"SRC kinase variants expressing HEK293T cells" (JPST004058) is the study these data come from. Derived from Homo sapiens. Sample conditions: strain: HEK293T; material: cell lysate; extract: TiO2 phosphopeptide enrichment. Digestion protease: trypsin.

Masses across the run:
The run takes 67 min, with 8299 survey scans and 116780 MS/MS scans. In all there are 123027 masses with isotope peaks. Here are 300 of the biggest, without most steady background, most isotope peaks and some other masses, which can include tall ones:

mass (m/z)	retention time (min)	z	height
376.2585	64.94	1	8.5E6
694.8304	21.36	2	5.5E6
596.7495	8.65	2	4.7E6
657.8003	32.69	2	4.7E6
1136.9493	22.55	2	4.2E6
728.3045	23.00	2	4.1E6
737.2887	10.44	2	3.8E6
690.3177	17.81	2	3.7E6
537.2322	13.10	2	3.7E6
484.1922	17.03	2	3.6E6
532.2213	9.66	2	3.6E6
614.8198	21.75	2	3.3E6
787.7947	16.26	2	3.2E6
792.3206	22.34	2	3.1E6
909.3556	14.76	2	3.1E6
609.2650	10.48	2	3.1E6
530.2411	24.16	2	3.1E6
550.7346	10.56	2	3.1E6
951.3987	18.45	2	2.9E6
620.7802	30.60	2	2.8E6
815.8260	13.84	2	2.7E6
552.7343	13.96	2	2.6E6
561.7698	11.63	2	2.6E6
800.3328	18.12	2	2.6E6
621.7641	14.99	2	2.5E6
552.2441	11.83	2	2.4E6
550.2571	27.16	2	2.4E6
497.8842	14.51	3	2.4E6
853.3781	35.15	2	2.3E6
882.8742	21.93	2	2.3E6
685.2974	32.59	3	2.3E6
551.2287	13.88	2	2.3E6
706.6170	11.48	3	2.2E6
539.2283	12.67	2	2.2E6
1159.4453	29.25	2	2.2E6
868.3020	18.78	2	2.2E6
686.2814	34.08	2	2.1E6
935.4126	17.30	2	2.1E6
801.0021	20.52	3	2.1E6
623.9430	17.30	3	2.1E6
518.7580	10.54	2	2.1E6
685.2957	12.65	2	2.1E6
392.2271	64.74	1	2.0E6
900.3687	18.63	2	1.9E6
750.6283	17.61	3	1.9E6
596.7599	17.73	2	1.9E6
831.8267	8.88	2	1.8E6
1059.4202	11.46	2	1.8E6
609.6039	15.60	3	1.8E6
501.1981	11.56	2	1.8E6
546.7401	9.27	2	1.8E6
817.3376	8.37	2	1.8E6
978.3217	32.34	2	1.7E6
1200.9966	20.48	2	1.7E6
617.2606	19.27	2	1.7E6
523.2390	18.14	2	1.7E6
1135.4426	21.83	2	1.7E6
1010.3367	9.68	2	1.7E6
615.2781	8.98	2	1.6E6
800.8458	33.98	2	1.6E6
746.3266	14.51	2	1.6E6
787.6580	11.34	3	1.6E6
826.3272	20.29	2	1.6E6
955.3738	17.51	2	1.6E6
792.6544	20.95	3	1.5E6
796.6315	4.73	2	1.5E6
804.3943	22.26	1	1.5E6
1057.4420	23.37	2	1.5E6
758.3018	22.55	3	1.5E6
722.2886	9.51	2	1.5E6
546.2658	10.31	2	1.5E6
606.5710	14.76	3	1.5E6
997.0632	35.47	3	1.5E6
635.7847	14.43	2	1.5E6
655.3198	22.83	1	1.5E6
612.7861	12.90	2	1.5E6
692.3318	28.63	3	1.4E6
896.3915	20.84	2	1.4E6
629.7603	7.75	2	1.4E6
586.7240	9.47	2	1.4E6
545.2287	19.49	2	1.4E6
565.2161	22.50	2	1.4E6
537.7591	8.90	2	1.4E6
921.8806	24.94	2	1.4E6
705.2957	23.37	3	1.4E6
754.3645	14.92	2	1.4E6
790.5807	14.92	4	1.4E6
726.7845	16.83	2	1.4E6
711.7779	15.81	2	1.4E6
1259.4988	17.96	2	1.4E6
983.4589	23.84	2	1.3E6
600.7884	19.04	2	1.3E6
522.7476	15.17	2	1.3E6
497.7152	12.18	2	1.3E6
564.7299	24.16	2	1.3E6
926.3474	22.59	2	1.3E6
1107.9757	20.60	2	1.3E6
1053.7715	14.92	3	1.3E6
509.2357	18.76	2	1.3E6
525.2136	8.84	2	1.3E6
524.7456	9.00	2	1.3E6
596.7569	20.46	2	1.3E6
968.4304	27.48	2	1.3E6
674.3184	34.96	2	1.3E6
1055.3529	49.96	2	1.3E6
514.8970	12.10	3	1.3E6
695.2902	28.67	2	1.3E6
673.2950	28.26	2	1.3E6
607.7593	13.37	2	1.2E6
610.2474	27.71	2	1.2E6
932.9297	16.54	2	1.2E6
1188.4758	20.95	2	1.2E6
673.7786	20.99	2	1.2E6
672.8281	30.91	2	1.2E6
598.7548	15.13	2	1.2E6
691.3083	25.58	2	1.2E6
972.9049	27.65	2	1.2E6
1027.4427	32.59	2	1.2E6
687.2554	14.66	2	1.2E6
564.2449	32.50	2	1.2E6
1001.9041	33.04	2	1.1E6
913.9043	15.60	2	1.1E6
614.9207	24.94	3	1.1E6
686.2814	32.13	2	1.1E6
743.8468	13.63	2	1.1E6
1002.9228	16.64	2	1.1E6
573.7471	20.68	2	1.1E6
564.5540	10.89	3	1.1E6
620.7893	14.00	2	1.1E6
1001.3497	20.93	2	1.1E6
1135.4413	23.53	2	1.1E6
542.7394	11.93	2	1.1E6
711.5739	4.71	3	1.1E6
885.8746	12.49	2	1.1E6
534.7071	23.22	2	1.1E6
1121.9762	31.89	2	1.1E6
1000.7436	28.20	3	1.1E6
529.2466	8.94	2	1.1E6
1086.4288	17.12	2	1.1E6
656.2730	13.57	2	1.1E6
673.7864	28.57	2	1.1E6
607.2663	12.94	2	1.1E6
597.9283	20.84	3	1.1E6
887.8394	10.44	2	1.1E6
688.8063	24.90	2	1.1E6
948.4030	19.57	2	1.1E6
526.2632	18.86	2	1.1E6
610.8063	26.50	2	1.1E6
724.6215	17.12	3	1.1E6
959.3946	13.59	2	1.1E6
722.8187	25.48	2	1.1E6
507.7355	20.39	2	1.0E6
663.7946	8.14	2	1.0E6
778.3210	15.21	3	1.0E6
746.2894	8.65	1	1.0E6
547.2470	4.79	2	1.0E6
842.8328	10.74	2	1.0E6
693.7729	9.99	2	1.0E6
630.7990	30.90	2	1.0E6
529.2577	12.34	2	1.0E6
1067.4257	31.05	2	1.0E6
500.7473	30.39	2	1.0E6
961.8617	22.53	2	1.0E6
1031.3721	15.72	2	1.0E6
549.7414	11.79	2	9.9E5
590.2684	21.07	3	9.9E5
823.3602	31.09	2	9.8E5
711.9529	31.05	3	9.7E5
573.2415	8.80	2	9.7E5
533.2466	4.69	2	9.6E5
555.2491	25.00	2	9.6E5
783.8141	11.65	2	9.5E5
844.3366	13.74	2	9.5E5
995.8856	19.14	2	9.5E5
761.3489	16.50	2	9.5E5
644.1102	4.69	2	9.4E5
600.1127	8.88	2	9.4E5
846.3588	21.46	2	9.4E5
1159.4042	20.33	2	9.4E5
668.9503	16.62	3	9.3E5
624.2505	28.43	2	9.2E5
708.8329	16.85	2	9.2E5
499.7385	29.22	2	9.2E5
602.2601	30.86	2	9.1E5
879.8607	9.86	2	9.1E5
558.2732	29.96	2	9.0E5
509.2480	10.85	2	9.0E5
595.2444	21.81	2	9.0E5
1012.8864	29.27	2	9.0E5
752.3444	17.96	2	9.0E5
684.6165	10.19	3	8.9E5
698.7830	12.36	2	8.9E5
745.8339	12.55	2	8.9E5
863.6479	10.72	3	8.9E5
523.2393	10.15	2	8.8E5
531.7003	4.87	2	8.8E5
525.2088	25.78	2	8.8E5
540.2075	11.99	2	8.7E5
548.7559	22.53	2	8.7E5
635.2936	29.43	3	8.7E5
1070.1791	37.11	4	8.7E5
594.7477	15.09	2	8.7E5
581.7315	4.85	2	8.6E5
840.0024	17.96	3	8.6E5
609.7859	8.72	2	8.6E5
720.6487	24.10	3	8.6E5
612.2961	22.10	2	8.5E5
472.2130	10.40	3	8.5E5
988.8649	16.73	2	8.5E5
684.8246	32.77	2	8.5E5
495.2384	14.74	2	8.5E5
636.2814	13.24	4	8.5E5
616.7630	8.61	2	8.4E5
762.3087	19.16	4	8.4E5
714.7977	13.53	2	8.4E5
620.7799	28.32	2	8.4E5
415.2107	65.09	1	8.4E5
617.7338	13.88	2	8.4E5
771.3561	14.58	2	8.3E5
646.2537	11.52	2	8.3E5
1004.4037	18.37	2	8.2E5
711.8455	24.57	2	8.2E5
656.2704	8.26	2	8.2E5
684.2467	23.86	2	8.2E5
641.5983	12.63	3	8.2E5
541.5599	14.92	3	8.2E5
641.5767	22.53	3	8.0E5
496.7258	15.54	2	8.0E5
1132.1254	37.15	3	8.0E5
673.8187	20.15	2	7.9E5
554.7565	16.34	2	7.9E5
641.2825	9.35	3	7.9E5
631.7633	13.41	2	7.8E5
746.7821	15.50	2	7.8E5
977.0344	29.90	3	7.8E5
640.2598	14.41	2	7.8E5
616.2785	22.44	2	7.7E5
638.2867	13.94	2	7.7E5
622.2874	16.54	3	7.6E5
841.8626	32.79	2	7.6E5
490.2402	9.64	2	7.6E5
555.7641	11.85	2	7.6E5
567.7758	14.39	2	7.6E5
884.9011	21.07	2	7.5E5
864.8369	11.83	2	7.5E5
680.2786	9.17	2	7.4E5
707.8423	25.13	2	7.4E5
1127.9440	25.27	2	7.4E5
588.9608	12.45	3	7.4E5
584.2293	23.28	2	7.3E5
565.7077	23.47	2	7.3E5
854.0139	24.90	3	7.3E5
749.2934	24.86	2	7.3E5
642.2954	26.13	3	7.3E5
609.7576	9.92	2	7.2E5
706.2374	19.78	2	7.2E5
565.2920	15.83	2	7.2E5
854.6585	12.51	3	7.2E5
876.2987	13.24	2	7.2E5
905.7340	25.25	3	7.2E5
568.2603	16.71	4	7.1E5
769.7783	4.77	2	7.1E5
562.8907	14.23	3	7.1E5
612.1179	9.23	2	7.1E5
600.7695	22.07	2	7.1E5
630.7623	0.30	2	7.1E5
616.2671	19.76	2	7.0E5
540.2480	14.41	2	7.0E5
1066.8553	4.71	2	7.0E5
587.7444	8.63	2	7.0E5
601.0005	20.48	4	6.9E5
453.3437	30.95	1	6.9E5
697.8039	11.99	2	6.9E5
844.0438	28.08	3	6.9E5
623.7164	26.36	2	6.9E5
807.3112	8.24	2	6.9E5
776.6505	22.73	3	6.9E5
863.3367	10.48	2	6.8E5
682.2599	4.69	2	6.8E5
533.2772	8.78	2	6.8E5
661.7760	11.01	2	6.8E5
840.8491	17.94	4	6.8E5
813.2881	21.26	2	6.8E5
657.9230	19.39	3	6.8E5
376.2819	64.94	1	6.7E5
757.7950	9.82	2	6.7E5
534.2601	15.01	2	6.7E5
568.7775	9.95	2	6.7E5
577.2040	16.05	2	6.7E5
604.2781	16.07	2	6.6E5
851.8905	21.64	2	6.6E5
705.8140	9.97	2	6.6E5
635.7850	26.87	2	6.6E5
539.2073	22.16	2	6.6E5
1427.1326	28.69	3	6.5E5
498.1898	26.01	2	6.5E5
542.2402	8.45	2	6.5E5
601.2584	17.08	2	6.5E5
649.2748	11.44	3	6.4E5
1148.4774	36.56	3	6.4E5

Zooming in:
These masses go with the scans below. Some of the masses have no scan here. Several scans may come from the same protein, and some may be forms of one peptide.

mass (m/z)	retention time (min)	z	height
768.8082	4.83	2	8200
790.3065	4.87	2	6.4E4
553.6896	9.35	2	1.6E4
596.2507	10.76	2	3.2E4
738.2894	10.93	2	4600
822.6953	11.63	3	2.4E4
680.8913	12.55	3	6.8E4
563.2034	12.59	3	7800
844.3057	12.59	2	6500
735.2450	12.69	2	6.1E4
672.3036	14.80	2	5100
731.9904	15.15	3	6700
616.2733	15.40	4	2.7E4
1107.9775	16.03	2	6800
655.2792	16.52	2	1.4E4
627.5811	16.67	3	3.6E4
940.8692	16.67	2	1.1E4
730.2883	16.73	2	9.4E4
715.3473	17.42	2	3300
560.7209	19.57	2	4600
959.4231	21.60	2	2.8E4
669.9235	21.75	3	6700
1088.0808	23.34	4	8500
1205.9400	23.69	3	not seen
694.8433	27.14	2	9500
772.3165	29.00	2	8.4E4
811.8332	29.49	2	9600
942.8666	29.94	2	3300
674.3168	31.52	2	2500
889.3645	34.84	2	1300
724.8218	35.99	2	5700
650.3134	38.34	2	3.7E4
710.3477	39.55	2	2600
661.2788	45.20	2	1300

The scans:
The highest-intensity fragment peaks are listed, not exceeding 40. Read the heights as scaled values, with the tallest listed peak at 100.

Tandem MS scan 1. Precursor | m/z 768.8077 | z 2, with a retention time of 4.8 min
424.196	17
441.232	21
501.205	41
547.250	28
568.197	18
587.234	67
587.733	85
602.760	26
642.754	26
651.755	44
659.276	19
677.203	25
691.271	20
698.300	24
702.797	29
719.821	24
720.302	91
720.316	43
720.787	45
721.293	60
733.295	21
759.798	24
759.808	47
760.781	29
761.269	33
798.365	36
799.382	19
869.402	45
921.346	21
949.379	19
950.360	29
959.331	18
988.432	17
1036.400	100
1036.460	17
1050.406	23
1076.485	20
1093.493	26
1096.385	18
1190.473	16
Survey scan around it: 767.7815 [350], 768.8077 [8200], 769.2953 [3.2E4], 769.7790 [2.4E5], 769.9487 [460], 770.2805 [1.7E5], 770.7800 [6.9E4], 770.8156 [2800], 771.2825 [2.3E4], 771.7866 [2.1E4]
Interpreted peaks:
y3-NH3 424.196
b4 501.205
y9^2+ 587.234
y9^2+ M+1 587.733
y10-H2O^2+ 642.754
y10^2+ 651.755
b6 659.276
parent-H3PO4^2+ 719.821
y11^2+ 733.295
parent-H2O^2+ 759.798
y7 949.379
b8 959.331
y8 1036.400
b9 1096.385
Hits:
1) AYEHSAY(ph)GHHER (prob. 0.95)

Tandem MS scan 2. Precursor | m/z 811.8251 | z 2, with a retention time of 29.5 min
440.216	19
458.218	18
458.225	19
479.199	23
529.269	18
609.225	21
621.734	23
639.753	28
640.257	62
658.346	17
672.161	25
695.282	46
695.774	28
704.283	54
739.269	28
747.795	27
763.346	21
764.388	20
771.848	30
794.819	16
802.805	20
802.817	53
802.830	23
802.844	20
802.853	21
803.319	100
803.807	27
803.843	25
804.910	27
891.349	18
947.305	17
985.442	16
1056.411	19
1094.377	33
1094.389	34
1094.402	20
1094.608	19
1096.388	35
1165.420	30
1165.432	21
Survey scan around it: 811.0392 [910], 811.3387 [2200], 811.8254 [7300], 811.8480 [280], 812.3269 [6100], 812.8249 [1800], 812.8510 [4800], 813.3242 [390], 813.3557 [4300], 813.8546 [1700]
Interpreted peaks:
b4-H2O 440.216
b4 458.225
b5 529.269
y9^2+ 639.753
int. Y(ph)HC(cam)M 672.161
y10-NH3^2+ 695.282
y5 704.283
parent-H2O^2+ 802.817
parent-NH3^2+ 803.319
y6 947.305
b8 1056.411
y7 1094.389
y8 1165.420
Hits:
1) ESQLAFY(ph)HC(cam)MEK (prob. 0.99)

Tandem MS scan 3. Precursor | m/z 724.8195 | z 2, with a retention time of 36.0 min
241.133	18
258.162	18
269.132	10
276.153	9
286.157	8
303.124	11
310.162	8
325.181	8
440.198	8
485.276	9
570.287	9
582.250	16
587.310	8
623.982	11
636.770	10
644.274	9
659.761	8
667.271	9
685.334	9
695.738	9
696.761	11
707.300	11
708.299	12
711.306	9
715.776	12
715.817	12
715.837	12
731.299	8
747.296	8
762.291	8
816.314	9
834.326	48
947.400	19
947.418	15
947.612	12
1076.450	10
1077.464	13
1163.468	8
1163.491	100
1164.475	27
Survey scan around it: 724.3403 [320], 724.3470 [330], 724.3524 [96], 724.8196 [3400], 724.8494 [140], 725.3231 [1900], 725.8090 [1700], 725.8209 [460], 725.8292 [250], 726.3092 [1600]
Interpreted peaks:
a2 258.162
y2 276.153
b2 286.157
y9^2+ 582.250
parent-H2O^2+ 715.817
y5 747.296
y6-H2O 816.314
y6 834.326
y7 947.418
y8 1076.450
y9 1163.491
Hits:
1) WVSELSY(ph)VEEK (prob. 0.99)

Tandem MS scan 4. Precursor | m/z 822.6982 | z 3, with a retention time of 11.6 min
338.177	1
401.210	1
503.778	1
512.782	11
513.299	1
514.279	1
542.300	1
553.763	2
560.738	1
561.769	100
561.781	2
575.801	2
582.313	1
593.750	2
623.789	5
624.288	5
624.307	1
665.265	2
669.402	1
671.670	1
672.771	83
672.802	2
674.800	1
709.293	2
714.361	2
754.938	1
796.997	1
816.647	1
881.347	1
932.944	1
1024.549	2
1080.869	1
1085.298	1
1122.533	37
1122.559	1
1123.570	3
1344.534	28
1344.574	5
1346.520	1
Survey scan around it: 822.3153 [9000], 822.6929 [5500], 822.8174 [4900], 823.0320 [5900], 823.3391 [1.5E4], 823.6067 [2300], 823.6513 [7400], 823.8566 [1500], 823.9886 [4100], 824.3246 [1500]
Interpreted peaks: none made
Hits: unidentified

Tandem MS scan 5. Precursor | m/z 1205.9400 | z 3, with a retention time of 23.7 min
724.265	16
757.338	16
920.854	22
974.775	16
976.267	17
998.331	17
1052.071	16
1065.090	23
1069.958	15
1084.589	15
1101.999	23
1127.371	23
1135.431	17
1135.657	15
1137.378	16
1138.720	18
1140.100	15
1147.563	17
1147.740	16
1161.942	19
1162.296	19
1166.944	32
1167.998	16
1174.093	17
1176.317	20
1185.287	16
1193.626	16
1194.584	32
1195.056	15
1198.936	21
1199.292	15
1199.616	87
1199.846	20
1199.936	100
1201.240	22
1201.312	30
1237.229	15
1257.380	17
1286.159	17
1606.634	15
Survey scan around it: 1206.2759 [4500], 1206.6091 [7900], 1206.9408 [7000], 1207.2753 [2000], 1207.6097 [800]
Interpreted peaks: none made
Hits: unassigned

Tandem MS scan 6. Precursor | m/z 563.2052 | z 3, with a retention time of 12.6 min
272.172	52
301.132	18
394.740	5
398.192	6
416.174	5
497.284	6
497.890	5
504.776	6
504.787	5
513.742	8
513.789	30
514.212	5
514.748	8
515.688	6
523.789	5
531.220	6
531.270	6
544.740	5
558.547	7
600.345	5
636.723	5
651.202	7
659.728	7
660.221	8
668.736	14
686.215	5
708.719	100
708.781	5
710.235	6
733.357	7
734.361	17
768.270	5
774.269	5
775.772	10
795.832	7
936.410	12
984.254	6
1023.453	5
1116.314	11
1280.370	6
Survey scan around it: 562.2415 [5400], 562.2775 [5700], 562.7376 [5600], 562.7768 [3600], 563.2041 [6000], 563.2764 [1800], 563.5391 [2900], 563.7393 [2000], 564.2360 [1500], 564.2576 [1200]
Interpreted peaks:
y2 272.172
b2 301.132
y8^2+ 636.723
b8^2+ 651.202
b9^2+ 708.719
y10^2+ 775.772
Hits:
1) HYDQDY(ph)Y(ph)RDPR (prob. 0.98)

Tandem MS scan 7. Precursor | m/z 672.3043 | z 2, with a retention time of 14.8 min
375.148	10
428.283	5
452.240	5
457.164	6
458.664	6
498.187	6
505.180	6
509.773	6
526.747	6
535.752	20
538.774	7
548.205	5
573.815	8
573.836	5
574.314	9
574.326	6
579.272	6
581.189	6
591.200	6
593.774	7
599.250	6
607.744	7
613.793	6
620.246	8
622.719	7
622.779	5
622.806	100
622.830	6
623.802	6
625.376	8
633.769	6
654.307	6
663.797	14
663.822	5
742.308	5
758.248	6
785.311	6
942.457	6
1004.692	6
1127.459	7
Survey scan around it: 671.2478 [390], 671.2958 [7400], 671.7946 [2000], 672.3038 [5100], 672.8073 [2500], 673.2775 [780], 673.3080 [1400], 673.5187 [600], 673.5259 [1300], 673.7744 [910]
Interpreted peaks:
y4 428.283
b7^2+ 458.664
b8-H2O^2+ 498.187
y8-H2O^2+ 526.747
y8^2+ 535.752
b10^2+ 599.250
parent-NH3^2+ 663.797
Hits:
1) SADENY(ph)RPLAK (prob. 0.35)

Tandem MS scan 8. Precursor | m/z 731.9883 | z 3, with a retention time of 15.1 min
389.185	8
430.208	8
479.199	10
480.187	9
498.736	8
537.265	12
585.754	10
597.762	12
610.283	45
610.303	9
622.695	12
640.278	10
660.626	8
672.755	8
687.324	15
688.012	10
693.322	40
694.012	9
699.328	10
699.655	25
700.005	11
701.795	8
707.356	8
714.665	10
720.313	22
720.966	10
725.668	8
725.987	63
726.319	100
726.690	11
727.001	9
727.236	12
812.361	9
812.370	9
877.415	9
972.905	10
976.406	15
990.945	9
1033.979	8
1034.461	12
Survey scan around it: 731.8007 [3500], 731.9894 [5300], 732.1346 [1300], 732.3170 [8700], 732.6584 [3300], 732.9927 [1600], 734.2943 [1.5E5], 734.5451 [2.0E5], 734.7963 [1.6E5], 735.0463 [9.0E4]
Interpreted peaks:
b7-NH3^2+ 389.185
b8-H2O^2+ 479.199
y11^2+ 610.283
b11-H2O^2+ 640.278
parent-H3PO4^3+ 699.328
b6 707.356
parent-H2O^3+ 725.987
parent-NH3^3+ 726.319
y15-H3PO4^2+ 812.370
b8-H3PO4 877.415
Hits:
1) QSEKPHST(ph)PPQSC(cam)TSDLSK (prob. 0.20)
2) QSEKPHS(ph)TPPQSC(cam)TSDLSK (prob. 0.15)
3) QSEKPHSTPPQSC(cam)TS(ph)DLSK (prob. 0.05)
4) QSEKPHSTPPQSC(cam)TSDLS(ph)K (prob. 0.05)

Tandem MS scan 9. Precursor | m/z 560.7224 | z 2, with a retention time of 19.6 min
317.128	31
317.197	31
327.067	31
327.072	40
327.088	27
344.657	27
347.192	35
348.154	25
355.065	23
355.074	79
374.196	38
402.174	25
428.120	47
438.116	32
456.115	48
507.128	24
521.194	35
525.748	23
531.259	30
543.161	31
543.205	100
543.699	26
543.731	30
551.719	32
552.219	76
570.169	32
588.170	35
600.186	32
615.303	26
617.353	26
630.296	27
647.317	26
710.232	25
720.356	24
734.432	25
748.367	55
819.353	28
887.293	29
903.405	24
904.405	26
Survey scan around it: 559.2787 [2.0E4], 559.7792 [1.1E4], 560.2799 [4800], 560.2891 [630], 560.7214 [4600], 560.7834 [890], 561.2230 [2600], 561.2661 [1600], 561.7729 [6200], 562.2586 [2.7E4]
Interpreted peaks:
y3 347.192
b2-H2O 355.065
int. TNW 402.174
b3-H2O 456.115
parent-H2O^2+ 551.719
b4-H2O 570.169
b4 588.170
y5-NH3 630.296
y5 647.317
y6 748.367
Hits:
1) EY(ph)TNWEAK (prob. 0.99)

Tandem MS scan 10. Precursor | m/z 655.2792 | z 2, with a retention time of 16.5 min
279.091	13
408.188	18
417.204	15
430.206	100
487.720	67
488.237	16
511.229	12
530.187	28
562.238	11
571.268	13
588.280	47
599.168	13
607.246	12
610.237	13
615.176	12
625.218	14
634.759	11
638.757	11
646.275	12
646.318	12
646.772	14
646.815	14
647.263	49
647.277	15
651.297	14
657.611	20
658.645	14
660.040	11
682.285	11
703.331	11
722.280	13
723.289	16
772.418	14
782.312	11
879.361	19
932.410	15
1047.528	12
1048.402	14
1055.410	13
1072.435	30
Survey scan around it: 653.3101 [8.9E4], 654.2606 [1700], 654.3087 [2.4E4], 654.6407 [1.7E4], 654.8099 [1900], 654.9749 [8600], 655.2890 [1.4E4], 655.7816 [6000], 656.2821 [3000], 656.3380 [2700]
Interpreted peaks:
y3-NH3 408.188
y6^2+ 430.206
y7^2+ 487.720
y4 588.280
b5 607.246
parent-H2O^2+ 646.275
parent-NH3^2+ 646.772
parent-NH3^2+ M+1 647.277
b6 722.280
b8 1048.402
y8-NH3 1072.435
Hits:
1) GYDDRDYYSR (prob. 0.99)

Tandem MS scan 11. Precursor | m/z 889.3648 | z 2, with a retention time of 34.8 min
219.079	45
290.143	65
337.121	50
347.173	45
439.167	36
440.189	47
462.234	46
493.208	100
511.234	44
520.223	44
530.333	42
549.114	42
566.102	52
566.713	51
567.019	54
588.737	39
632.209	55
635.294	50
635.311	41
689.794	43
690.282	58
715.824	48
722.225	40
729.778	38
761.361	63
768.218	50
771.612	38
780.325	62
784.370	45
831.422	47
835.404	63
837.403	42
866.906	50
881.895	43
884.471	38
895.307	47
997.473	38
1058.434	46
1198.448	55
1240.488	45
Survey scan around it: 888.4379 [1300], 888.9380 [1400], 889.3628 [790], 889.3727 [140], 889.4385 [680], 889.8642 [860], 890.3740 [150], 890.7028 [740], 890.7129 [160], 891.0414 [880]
Interpreted peaks:
b2 219.079
b4 439.167
b5-H2O 520.223
y5 635.294
y11-H2O^2+ 689.794
y11-NH3^2+ 690.282
y12^2+ 780.325
b7 895.307
y8 997.473
y9 1240.488
Hits:
1) SMYGVY(ph)NTFTTEER (prob. 0.90)

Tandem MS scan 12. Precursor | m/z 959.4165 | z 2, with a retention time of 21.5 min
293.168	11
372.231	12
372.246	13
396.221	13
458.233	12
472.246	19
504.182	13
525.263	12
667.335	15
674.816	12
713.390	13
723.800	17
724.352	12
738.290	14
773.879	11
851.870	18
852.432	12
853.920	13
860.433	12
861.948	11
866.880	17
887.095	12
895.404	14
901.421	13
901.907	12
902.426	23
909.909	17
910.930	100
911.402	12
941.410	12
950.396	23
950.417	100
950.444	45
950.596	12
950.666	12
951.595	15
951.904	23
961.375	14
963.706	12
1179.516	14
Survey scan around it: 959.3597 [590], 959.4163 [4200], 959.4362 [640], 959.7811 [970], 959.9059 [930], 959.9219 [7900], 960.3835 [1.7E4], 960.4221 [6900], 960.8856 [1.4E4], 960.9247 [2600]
Interpreted peaks:
y3 372.231
b5 472.246
b6-H2O 525.263
y12-H3PO4^2+ 674.816
y12^2+ 723.800
y13-H3PO4^2+ 724.352
y14-H3PO4^2+ 773.879
parent-H2O^2+ 950.417
Hits:
1) ESGVVAVS(ph)PEKSES(ph)PQK (prob. 0.60)
2) ESGVVAVS(ph)PEKS(ph)ESPQK (prob. 0.15)
3) ESGVVAVSPEKS(ph)ES(ph)PQK (prob. 0.10)

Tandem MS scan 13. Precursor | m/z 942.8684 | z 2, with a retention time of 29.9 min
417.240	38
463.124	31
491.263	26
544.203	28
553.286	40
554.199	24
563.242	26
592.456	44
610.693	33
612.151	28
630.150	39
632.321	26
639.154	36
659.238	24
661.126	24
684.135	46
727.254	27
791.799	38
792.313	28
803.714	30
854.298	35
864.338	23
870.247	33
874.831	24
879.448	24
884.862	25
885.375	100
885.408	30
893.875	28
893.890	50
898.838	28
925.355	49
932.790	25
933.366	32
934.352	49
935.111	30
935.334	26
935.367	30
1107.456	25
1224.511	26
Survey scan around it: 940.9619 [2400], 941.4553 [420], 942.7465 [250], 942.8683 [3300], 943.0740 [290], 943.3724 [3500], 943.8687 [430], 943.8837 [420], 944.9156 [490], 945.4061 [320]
Interpreted peaks:
y4-H2O 553.286
b6-H3PO4 563.242
parent-H3PO4^2+ 893.875
parent-NH3^2+ 934.352
y9 1224.511
Hits:
1) TGFSTS(ph)PESPY(ph)THWK (prob. 0.10)
2) TGFSTS(ph)PES(ph)PYTHWK (prob. 0.10)
3) T(ph)GFSTSPES(ph)PYTHWK (prob. 0.05)
4) TGFS(ph)TSPES(ph)PYTHWK (prob. 0.05)

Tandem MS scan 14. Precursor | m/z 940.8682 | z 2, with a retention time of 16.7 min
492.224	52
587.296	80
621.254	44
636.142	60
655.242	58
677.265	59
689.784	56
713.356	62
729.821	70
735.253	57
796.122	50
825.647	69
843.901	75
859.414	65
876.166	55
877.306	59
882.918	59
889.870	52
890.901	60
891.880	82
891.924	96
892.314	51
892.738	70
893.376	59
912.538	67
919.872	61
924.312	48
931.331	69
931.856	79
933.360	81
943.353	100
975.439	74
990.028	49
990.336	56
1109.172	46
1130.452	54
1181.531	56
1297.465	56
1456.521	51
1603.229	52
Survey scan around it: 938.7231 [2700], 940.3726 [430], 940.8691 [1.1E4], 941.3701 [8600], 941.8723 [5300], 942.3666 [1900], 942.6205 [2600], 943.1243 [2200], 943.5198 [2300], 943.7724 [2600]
Interpreted peaks:
b4 492.224
y6 859.414
parent-H3PO4^2+ 891.880
parent-H2O^2+ 931.856
b11 1456.521
Hits:
1) GYDRGY(ph)DDRDYYSR (prob. 0.35)
2) GY(ph)DRGYDDRDYYSR (prob. 0.15)
3) GYDRGYDDRDY(ph)YSR (prob. 0.05)

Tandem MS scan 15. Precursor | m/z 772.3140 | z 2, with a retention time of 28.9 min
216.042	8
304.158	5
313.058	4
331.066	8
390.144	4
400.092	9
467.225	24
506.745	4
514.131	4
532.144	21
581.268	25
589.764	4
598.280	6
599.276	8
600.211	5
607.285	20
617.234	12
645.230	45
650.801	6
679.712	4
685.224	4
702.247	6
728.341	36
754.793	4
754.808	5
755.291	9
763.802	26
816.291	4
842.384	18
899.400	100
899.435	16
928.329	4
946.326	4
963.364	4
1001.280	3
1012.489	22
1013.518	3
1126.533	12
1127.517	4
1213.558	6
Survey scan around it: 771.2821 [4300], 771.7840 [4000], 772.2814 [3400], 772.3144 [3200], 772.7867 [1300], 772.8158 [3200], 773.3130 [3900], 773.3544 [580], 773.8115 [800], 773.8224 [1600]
Interpreted peaks:
a1 216.042
y2 304.158
b2-H2O 313.058
b2 331.066
b3-H2O 400.092
y3 467.225
y8^2+ 506.745
b4-H2O 514.131
b4 532.144
y4 581.268
y10-H2O^2+ 598.280
y10^2+ 607.285
a5 617.234
b5 645.230
y11^2+ 650.801
b6-NH3 685.224
b6 702.247
y5 728.341
parent-NH3^2+ 763.802
b7 816.291
y6 842.384
y7 899.400
b8-NH3 946.326
b8 963.364
y8 1012.489
y9 1126.533
y10 1213.558
Hits:
1) Y(ph)SSNLGNFNYER (prob. 0.99)

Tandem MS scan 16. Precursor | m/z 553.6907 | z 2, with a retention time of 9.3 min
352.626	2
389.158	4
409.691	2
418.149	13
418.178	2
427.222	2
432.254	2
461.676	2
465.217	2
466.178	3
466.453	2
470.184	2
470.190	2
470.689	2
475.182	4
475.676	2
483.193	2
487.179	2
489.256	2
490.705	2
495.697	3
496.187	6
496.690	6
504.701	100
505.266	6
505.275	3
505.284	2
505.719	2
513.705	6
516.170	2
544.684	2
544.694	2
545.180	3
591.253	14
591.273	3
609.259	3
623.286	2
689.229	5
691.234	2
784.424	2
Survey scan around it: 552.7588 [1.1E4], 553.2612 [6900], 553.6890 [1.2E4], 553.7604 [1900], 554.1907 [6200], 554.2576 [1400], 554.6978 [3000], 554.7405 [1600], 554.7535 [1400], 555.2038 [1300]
Interpreted peaks: none made
Hits: no reliable match

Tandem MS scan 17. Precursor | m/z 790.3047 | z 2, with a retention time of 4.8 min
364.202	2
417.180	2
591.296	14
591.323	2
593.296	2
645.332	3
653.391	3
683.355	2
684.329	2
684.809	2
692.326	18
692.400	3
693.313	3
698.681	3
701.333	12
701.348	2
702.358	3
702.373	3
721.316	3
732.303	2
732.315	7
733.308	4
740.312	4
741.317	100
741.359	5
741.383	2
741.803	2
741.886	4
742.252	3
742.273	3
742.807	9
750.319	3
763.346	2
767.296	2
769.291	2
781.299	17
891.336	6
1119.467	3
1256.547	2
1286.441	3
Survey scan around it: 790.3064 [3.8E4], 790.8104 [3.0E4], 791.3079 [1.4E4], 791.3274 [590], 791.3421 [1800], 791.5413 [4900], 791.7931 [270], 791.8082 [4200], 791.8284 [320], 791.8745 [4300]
Interpreted peaks:
int. PMST 417.180
y5 591.296
parent-H3PO4^2+ 741.317
parent-H2O^2+ 781.299
b7-H3PO4 891.336
y10 1286.441
Hits:
1) RHSHS(ph)HS(ph)PMSTR (prob. 0.30)
2) RHS(ph)HSHS(ph)PMSTR (prob. 0.25)

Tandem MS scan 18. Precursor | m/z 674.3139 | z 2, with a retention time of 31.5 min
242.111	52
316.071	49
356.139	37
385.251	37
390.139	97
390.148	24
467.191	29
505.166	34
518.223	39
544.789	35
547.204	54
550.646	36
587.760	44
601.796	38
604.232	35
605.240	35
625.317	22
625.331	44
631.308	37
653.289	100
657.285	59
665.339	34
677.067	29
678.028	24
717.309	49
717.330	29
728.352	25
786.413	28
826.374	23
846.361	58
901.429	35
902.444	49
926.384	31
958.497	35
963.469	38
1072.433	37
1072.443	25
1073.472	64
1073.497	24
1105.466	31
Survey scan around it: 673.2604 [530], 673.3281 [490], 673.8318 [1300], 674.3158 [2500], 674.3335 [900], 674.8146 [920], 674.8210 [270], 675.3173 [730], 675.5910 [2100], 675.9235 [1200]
Interpreted peaks:
y2 390.139
y3 505.166
y4 604.232
parent-H3PO4^2+ 625.331
b5 631.308
y5 717.330
y6 846.361
b8 958.497
y8 1072.443
Hits:
1) FKPEELVDY(ph)K (prob. 0.99)

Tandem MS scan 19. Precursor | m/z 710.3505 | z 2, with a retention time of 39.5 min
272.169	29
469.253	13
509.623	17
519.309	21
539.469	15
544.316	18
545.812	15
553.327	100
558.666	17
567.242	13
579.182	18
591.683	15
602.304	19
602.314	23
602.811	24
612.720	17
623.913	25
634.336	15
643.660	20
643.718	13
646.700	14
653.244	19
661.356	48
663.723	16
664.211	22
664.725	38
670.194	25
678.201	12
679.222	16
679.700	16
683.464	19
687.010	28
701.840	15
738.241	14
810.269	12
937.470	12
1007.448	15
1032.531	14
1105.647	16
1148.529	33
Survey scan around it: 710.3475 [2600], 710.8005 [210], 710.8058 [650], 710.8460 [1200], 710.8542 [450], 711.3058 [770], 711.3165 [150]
Interpreted peaks:
y2 272.169
y10-H3PO4^2+ 553.327
y10^2+ 602.314
y10^2+ M+1 602.811
parent-H3PO4^2+ 661.356
parent-NH3^2+ 701.840
b6 738.241
b9-H3PO4 937.470
y10-H3PO4 1105.647
b10 1148.529
Hits:
1) SES(ph)PQEALLLPR (prob. 0.90)

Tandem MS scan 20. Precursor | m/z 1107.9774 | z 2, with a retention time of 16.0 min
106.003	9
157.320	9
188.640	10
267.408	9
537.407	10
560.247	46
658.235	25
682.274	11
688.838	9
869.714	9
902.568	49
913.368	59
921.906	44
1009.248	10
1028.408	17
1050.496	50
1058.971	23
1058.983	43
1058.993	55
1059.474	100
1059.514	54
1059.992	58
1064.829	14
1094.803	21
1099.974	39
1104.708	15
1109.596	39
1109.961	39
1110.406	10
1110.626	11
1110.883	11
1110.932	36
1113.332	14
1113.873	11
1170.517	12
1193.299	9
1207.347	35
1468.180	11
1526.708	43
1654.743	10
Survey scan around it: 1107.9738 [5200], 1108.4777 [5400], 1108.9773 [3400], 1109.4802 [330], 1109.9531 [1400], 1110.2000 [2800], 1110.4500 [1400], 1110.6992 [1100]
Interpreted peaks:
y5 658.235
y8 913.368
b9-NH3 1028.408
parent-H3PO4^2+ 1058.983
y10 1170.517
y13 1526.708
Hits:
1) SQQC(cam)QGNELTRPSASS(ph)QEK (prob. 0.30)
2) SQQC(cam)QGNELTRPSAS(ph)SQEK (prob. 0.25)
3) SQQC(cam)QGNELTRPS(ph)ASSQEK (prob. 0.05)

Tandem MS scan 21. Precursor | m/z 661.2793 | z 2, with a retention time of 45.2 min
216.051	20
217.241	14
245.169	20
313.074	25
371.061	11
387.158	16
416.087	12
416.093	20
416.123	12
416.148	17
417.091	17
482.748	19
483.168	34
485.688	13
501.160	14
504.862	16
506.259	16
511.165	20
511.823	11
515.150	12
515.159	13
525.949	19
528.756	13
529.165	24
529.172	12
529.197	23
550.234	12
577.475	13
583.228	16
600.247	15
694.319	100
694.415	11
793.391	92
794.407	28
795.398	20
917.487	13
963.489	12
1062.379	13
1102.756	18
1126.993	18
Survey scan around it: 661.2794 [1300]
Interpreted peaks:
b3 416.087
y4 506.259
b4-H2O 511.165
b4 529.172
y6 694.319
y7 793.391
y9 963.489
Hits:
1) Y(ph)DGLVGMFDPK (prob. 0.99)

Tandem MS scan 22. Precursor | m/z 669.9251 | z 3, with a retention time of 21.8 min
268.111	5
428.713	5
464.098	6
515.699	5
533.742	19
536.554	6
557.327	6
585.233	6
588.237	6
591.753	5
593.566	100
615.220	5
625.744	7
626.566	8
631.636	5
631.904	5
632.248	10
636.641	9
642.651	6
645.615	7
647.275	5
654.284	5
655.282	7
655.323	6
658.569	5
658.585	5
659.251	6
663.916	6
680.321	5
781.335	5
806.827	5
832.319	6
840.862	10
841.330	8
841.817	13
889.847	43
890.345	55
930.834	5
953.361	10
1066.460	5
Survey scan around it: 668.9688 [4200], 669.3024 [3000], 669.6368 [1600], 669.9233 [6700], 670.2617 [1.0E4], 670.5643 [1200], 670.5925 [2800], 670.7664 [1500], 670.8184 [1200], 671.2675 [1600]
Interpreted peaks:
y7^2+ 533.742
y12^3+ 593.566
y9^2+ 655.282
parent-H2O^3+ 663.916
y11-H2O^2+ 832.319
y11^2+ 841.330
y12^2+ 889.847
y12^2+ M+1 890.345
y7 1066.460
Hits:
1) NDPY(ph)EQDIREY(ph)SYR (prob. 0.45)
2) NDPY(ph)EQDIREYSY(ph)R (prob. 0.35)
3) NDPY(ph)EQDIREYS(ph)YR (prob. 0.10)

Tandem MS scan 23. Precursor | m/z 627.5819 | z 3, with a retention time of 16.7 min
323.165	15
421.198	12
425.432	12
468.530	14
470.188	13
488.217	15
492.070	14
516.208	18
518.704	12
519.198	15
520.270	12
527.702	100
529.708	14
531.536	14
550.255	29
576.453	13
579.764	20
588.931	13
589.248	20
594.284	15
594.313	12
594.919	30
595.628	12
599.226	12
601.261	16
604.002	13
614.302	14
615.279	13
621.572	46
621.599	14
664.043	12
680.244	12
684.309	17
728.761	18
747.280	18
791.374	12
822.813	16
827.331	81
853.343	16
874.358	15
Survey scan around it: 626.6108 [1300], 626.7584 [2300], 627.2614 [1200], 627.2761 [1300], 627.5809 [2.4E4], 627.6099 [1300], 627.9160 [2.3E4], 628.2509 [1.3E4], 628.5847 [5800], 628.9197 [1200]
Interpreted peaks:
y6^2+ 470.188
y7-H2O^2+ 518.704
y7-NH3^2+ 519.198
y7^2+ 527.702
parent-H3PO4^3+ 594.919
parent-H2O^3+ 621.572
b11^2+ 728.761
b7 827.331
Hits:
1) GYDRGYDDRDY(ph)YSR (prob. 0.50)
2) GYDRGYDDRDYY(ph)SR (prob. 0.05)

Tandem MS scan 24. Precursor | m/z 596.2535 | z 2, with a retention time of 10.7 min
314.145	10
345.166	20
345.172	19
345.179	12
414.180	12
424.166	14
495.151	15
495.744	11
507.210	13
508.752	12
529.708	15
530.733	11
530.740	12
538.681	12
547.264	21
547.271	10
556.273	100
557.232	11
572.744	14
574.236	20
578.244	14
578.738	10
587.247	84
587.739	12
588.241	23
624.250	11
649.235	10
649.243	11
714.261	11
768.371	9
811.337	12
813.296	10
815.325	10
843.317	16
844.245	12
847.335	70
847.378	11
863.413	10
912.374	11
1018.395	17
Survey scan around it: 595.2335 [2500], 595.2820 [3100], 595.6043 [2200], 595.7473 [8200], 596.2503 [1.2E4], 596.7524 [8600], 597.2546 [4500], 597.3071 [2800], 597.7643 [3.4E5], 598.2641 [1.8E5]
Interpreted peaks:
b3 345.172
y7^2+ 424.166
y9^2+ 530.733
parent-H3PO4^2+ 547.264
parent-H2O^2+ 587.247
parent-NH3^2+ 587.739
y5 649.235
a7 815.325
b7 843.317
y7 847.335
Hits:
1) MGRPTY(ph)GSSR (prob. 0.50)

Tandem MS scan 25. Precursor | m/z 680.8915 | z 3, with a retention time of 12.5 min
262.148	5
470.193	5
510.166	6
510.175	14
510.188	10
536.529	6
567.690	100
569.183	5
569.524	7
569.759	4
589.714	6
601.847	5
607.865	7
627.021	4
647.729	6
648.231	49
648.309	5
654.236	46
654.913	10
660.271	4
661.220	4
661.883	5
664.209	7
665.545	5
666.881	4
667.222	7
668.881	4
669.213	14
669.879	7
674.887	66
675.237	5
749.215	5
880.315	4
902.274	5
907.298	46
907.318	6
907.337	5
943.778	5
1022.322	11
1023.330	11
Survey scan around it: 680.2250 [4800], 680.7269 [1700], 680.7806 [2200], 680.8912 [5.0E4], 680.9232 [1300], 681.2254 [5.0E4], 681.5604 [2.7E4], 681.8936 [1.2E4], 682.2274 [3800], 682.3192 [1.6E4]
Interpreted peaks:
y2 262.148
y6^2+ 510.175
y7^2+ 567.690
b9^2+ 589.714
parent-H3PO4^3+ 648.231
y13^3+ 661.883
parent-H2O^3+ 674.887
b7 907.298
b8 1022.322
b8 M+1 1023.330
Hits:
1) GY(ph)DRGYDDRDY(ph)Y(ph)SR (prob. 0.20)
2) GYDRGY(ph)DDRDY(ph)Y(ph)SR (prob. 0.15)
3) GYDRGY(ph)DDRDYY(ph)S(ph)R (prob. 0.05)

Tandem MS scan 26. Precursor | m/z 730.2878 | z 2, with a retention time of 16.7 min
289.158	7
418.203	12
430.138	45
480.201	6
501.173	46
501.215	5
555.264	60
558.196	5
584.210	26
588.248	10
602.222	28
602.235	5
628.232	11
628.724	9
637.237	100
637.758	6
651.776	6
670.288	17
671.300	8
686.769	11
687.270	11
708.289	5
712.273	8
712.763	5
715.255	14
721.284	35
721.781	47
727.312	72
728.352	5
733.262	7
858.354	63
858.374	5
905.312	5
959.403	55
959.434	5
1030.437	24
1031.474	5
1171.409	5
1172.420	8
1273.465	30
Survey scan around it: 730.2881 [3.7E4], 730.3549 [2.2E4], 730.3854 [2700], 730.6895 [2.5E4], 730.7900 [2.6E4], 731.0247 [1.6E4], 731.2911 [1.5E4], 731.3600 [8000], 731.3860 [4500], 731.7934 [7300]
Interpreted peaks:
y2 289.158
y3 418.203
b3 430.138
y8^2+ 480.201
b4 501.173
y4 555.264
b5-H2O 584.210
b5 602.222
y10-H2O^2+ 628.232
y10-NH3^2+ 628.724
y10^2+ 637.237
y5 670.288
y11^2+ 686.769
y11^2+ M+1 687.270
b6-H2O 715.255
parent-H2O^2+ 721.284
parent-NH3^2+ 721.781
y6 727.312
b6 733.262
y7 858.354
b8 905.312
y8 959.403
y9 1030.437
b10 1171.409
y10 1273.465
Hits:
1) SVY(ph)ATMGDHENR (prob. 0.99)

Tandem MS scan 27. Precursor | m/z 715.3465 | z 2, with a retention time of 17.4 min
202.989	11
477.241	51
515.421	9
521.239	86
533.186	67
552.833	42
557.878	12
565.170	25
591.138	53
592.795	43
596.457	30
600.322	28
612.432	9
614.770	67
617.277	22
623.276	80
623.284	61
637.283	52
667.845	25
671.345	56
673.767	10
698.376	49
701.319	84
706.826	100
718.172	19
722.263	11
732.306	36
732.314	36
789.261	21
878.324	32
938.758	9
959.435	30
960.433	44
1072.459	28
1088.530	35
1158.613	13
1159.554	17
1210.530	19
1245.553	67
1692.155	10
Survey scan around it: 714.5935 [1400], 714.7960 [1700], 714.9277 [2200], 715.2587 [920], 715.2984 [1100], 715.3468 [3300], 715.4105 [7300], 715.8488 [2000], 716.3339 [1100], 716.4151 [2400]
Interpreted peaks:
y10-NH3^2+ 614.770
y10^2+ 623.284
b7 698.376
parent-NH3^2+ 706.826
y5 732.306
y7 959.435
y10 1245.553
Hits:
1) AISAQQVY(ph)GEKR (prob. 0.90)

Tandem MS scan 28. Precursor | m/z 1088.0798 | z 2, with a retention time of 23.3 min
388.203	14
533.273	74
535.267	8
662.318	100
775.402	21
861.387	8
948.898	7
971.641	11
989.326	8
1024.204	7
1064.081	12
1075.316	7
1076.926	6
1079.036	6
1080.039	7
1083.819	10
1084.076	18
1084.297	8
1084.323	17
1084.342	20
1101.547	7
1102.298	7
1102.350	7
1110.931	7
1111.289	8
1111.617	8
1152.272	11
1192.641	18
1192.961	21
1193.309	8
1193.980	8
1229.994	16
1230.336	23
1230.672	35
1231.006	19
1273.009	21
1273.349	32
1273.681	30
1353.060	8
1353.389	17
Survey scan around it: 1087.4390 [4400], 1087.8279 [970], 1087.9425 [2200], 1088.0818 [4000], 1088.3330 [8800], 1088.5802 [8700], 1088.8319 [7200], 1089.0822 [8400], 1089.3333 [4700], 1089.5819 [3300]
Interpreted peaks:
y5 533.273
b11 1273.681
Hits:
1) YLEDVKLQARGQLQAAESR (prob. 0.55)

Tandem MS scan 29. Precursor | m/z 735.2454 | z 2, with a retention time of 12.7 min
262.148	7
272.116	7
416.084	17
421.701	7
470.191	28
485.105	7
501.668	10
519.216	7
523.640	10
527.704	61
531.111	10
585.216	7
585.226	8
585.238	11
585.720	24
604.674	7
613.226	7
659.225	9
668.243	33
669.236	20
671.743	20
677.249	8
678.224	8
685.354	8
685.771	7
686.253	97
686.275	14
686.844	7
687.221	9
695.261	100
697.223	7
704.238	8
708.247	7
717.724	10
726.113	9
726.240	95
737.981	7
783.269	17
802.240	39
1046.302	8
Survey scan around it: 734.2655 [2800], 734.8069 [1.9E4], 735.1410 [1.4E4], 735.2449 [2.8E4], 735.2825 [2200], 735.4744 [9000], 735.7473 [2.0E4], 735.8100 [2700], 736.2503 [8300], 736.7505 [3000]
Interpreted peaks:
y2 262.148
b3 416.084
y6^2+ 470.191
y7^2+ 527.704
b4 531.111
y8^2+ 585.216
b8^2+ 604.674
y4 668.243
int. RDYY(ph) 678.224
parent-H3PO4^2+ 686.253
b5 687.221
parent-H2O^2+ 726.240
y5 783.269
b6 802.240
Hits:
1) GY(ph)DDRDYY(ph)SR (prob. 0.70)
2) GY(ph)DDRDY(ph)YSR (prob. 0.30)

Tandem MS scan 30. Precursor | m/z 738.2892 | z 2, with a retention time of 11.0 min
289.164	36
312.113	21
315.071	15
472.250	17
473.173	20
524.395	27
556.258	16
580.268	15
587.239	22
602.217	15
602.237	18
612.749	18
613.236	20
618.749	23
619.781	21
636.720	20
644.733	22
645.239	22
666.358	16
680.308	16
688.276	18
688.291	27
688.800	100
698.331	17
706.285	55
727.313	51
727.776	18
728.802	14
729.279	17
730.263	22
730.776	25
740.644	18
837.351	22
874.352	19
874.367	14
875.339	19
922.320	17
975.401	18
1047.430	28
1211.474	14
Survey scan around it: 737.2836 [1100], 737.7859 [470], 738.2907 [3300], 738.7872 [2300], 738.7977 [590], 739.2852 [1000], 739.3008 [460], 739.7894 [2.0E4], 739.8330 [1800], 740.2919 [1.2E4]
Relative to scan 26, this peptide measures about 16.00 Da heavier. Recurring here: that scan's y2 and y6. Shifted by that mass, divided by the ion's charge: scan 26's y7 to 874.352, y8 to 975.401, y10^2+ to 645.239.
Interpreted peaks:
y2 289.164
y10-CH4SO^2+ 613.236
y10-NH3^2+ 636.720
y10^2+ 645.239
parent-CH4SO^2+ 706.285
y6 727.313
parent-H2O^2+ 729.279
y7 874.352
y8 975.401
Hits:
1) SVY(ph)ATM(ox)GDHENR (prob. 0.75)
2) S(ph)VYATM(ox)GDHENR (prob. 0.15)

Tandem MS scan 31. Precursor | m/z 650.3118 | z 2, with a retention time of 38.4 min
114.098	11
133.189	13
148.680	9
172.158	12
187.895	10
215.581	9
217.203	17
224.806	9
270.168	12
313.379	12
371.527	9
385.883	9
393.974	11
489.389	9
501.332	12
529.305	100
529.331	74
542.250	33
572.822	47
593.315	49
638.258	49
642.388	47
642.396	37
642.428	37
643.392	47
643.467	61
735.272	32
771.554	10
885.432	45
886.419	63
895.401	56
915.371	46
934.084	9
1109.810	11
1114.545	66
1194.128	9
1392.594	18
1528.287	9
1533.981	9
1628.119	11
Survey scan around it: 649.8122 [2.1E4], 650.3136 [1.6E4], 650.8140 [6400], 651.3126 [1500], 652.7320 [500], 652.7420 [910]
Interpreted peaks:
b5 542.250
y7 886.419
Hits:
1) RC(cam)PGAY(ph)RALR (prob. 0.60)

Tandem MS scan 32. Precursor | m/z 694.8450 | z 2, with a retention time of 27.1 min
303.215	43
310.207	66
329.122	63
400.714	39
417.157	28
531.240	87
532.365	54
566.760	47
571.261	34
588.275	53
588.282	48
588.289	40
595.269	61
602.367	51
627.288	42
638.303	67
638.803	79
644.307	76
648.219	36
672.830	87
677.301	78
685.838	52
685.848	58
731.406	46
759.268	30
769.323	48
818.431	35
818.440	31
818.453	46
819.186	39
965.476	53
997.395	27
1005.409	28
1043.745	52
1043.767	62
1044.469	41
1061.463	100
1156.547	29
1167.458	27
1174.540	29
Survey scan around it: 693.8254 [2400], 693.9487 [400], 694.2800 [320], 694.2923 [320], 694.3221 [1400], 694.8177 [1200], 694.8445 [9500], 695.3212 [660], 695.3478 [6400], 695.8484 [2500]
Interpreted peaks:
y2 303.215
y7-H2O^2+ 400.714
y8^2+ 531.240
b4 571.261
y5 602.367
y10^2+ 638.303
y10^2+ M+1 638.803
parent-H2O^2+ 685.838
y6 731.406
b6-H2O 769.323
y7 818.440
y8 1061.463
y9-H2O 1156.547
y9 1174.540
Hits:
1) LTIY(ph)SEADLRK (prob. 0.98)

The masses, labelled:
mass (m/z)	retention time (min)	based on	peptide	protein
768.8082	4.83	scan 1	AYEHSAY(ph)GHHER	SPEN
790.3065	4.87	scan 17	RHSHS(ph)HS(ph)PMSTR (only a guess)	TRA2B, if the peptide is right
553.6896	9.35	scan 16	unlabelled	-
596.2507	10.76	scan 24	MGRPTY(ph)GSSR (uncertain)	TRA2B, if the peptide is right
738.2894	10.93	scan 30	SVY(ph)ATM(ox)GDHENR (site uncertain)	SPEN
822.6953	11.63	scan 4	unlabelled	-
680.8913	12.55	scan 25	GY(ph)DRGYDDRDY(ph)Y(ph)SR (only a guess)	TRA2B, if the peptide is right
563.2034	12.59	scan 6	HYDQDY(ph)Y(ph)RDPR	SPEN
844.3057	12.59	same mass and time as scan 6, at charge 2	HYDQDY(ph)Y(ph)RDPR	SPEN
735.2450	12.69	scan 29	GY(ph)DDRDYY(ph)SR (site uncertain)	TRA2B
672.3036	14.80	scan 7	SADENY(ph)RPLAK (only a guess)	PCM1, if the peptide is right
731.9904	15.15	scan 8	QSEKPHST(ph)PPQSC(cam)TSDLSK (only a guess)	SPEN, if the peptide is right
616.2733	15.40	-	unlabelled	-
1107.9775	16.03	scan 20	SQQC(cam)QGNELTRPSASS(ph)QEK (only a guess)	TTF2, if the peptide is right
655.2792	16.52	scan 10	GYDDRDYYSR	TRA2B
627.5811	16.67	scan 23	GYDRGYDDRDY(ph)YSR (uncertain)	TRA2B, if the peptide is right
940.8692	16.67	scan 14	GYDRGY(ph)DDRDYYSR (only a guess)	TRA2B, if the peptide is right
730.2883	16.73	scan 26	SVY(ph)ATMGDHENR	SPEN
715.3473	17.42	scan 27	AISAQQVY(ph)GEKR	EPC1
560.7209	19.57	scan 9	EY(ph)TNWEAK	TTF2
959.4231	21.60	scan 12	ESGVVAVS(ph)PEKSES(ph)PQK (site uncertain)	SPEN
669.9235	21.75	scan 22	NDPY(ph)EQDIREY(ph)SYR (site uncertain)	SPEN
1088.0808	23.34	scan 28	YLEDVKLQARGQLQAAESR (uncertain)	TSC1, if the peptide is right
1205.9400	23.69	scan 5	unlabelled	-
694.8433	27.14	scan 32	LTIY(ph)SEADLRK	PCM1
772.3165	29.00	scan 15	Y(ph)SSNLGNFNYER	a variant or close relative of API5
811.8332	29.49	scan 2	ESQLAFY(ph)HC(cam)MEK	SPEN
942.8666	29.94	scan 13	TGFSTS(ph)PESPY(ph)THWK (only a guess)	PRMT1, if the peptide is right
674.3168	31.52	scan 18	FKPEELVDY(ph)K	NME2 (or a close relative)
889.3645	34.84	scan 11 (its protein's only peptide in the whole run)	SMYGVY(ph)NTFTTEER	ZNF770 (rests on one peptide)
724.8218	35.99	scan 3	WVSELSY(ph)VEEK	PCM1
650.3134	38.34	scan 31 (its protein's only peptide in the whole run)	RC(cam)PGAY(ph)RALR (uncertain)	ASPHD1, if the peptide is right (rests on one peptide)
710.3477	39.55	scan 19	SES(ph)PQEALLLPR	SAMD11
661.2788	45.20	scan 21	Y(ph)DGLVGMFDPK	HARS1 (or a close relative)

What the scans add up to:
- Scans 1, 2, 6, 12, 22, 26 and 30: 6 peptides of Msx2-interacting protein (SPEN, Q96T58). These scans cover residues 143-154, 164-174, 590-601, 685-698, 1906-1917 and 2113-2129 of its 3664 residues. Scan 8 may belong here too.
- Scans 3 and 32: 2 peptides of Pericentriolar material 1 protein (PCM1, Q15154). These scans cover residues 986-996 and 1973-1983 of its 2024 residues. Scan 7 may belong here too.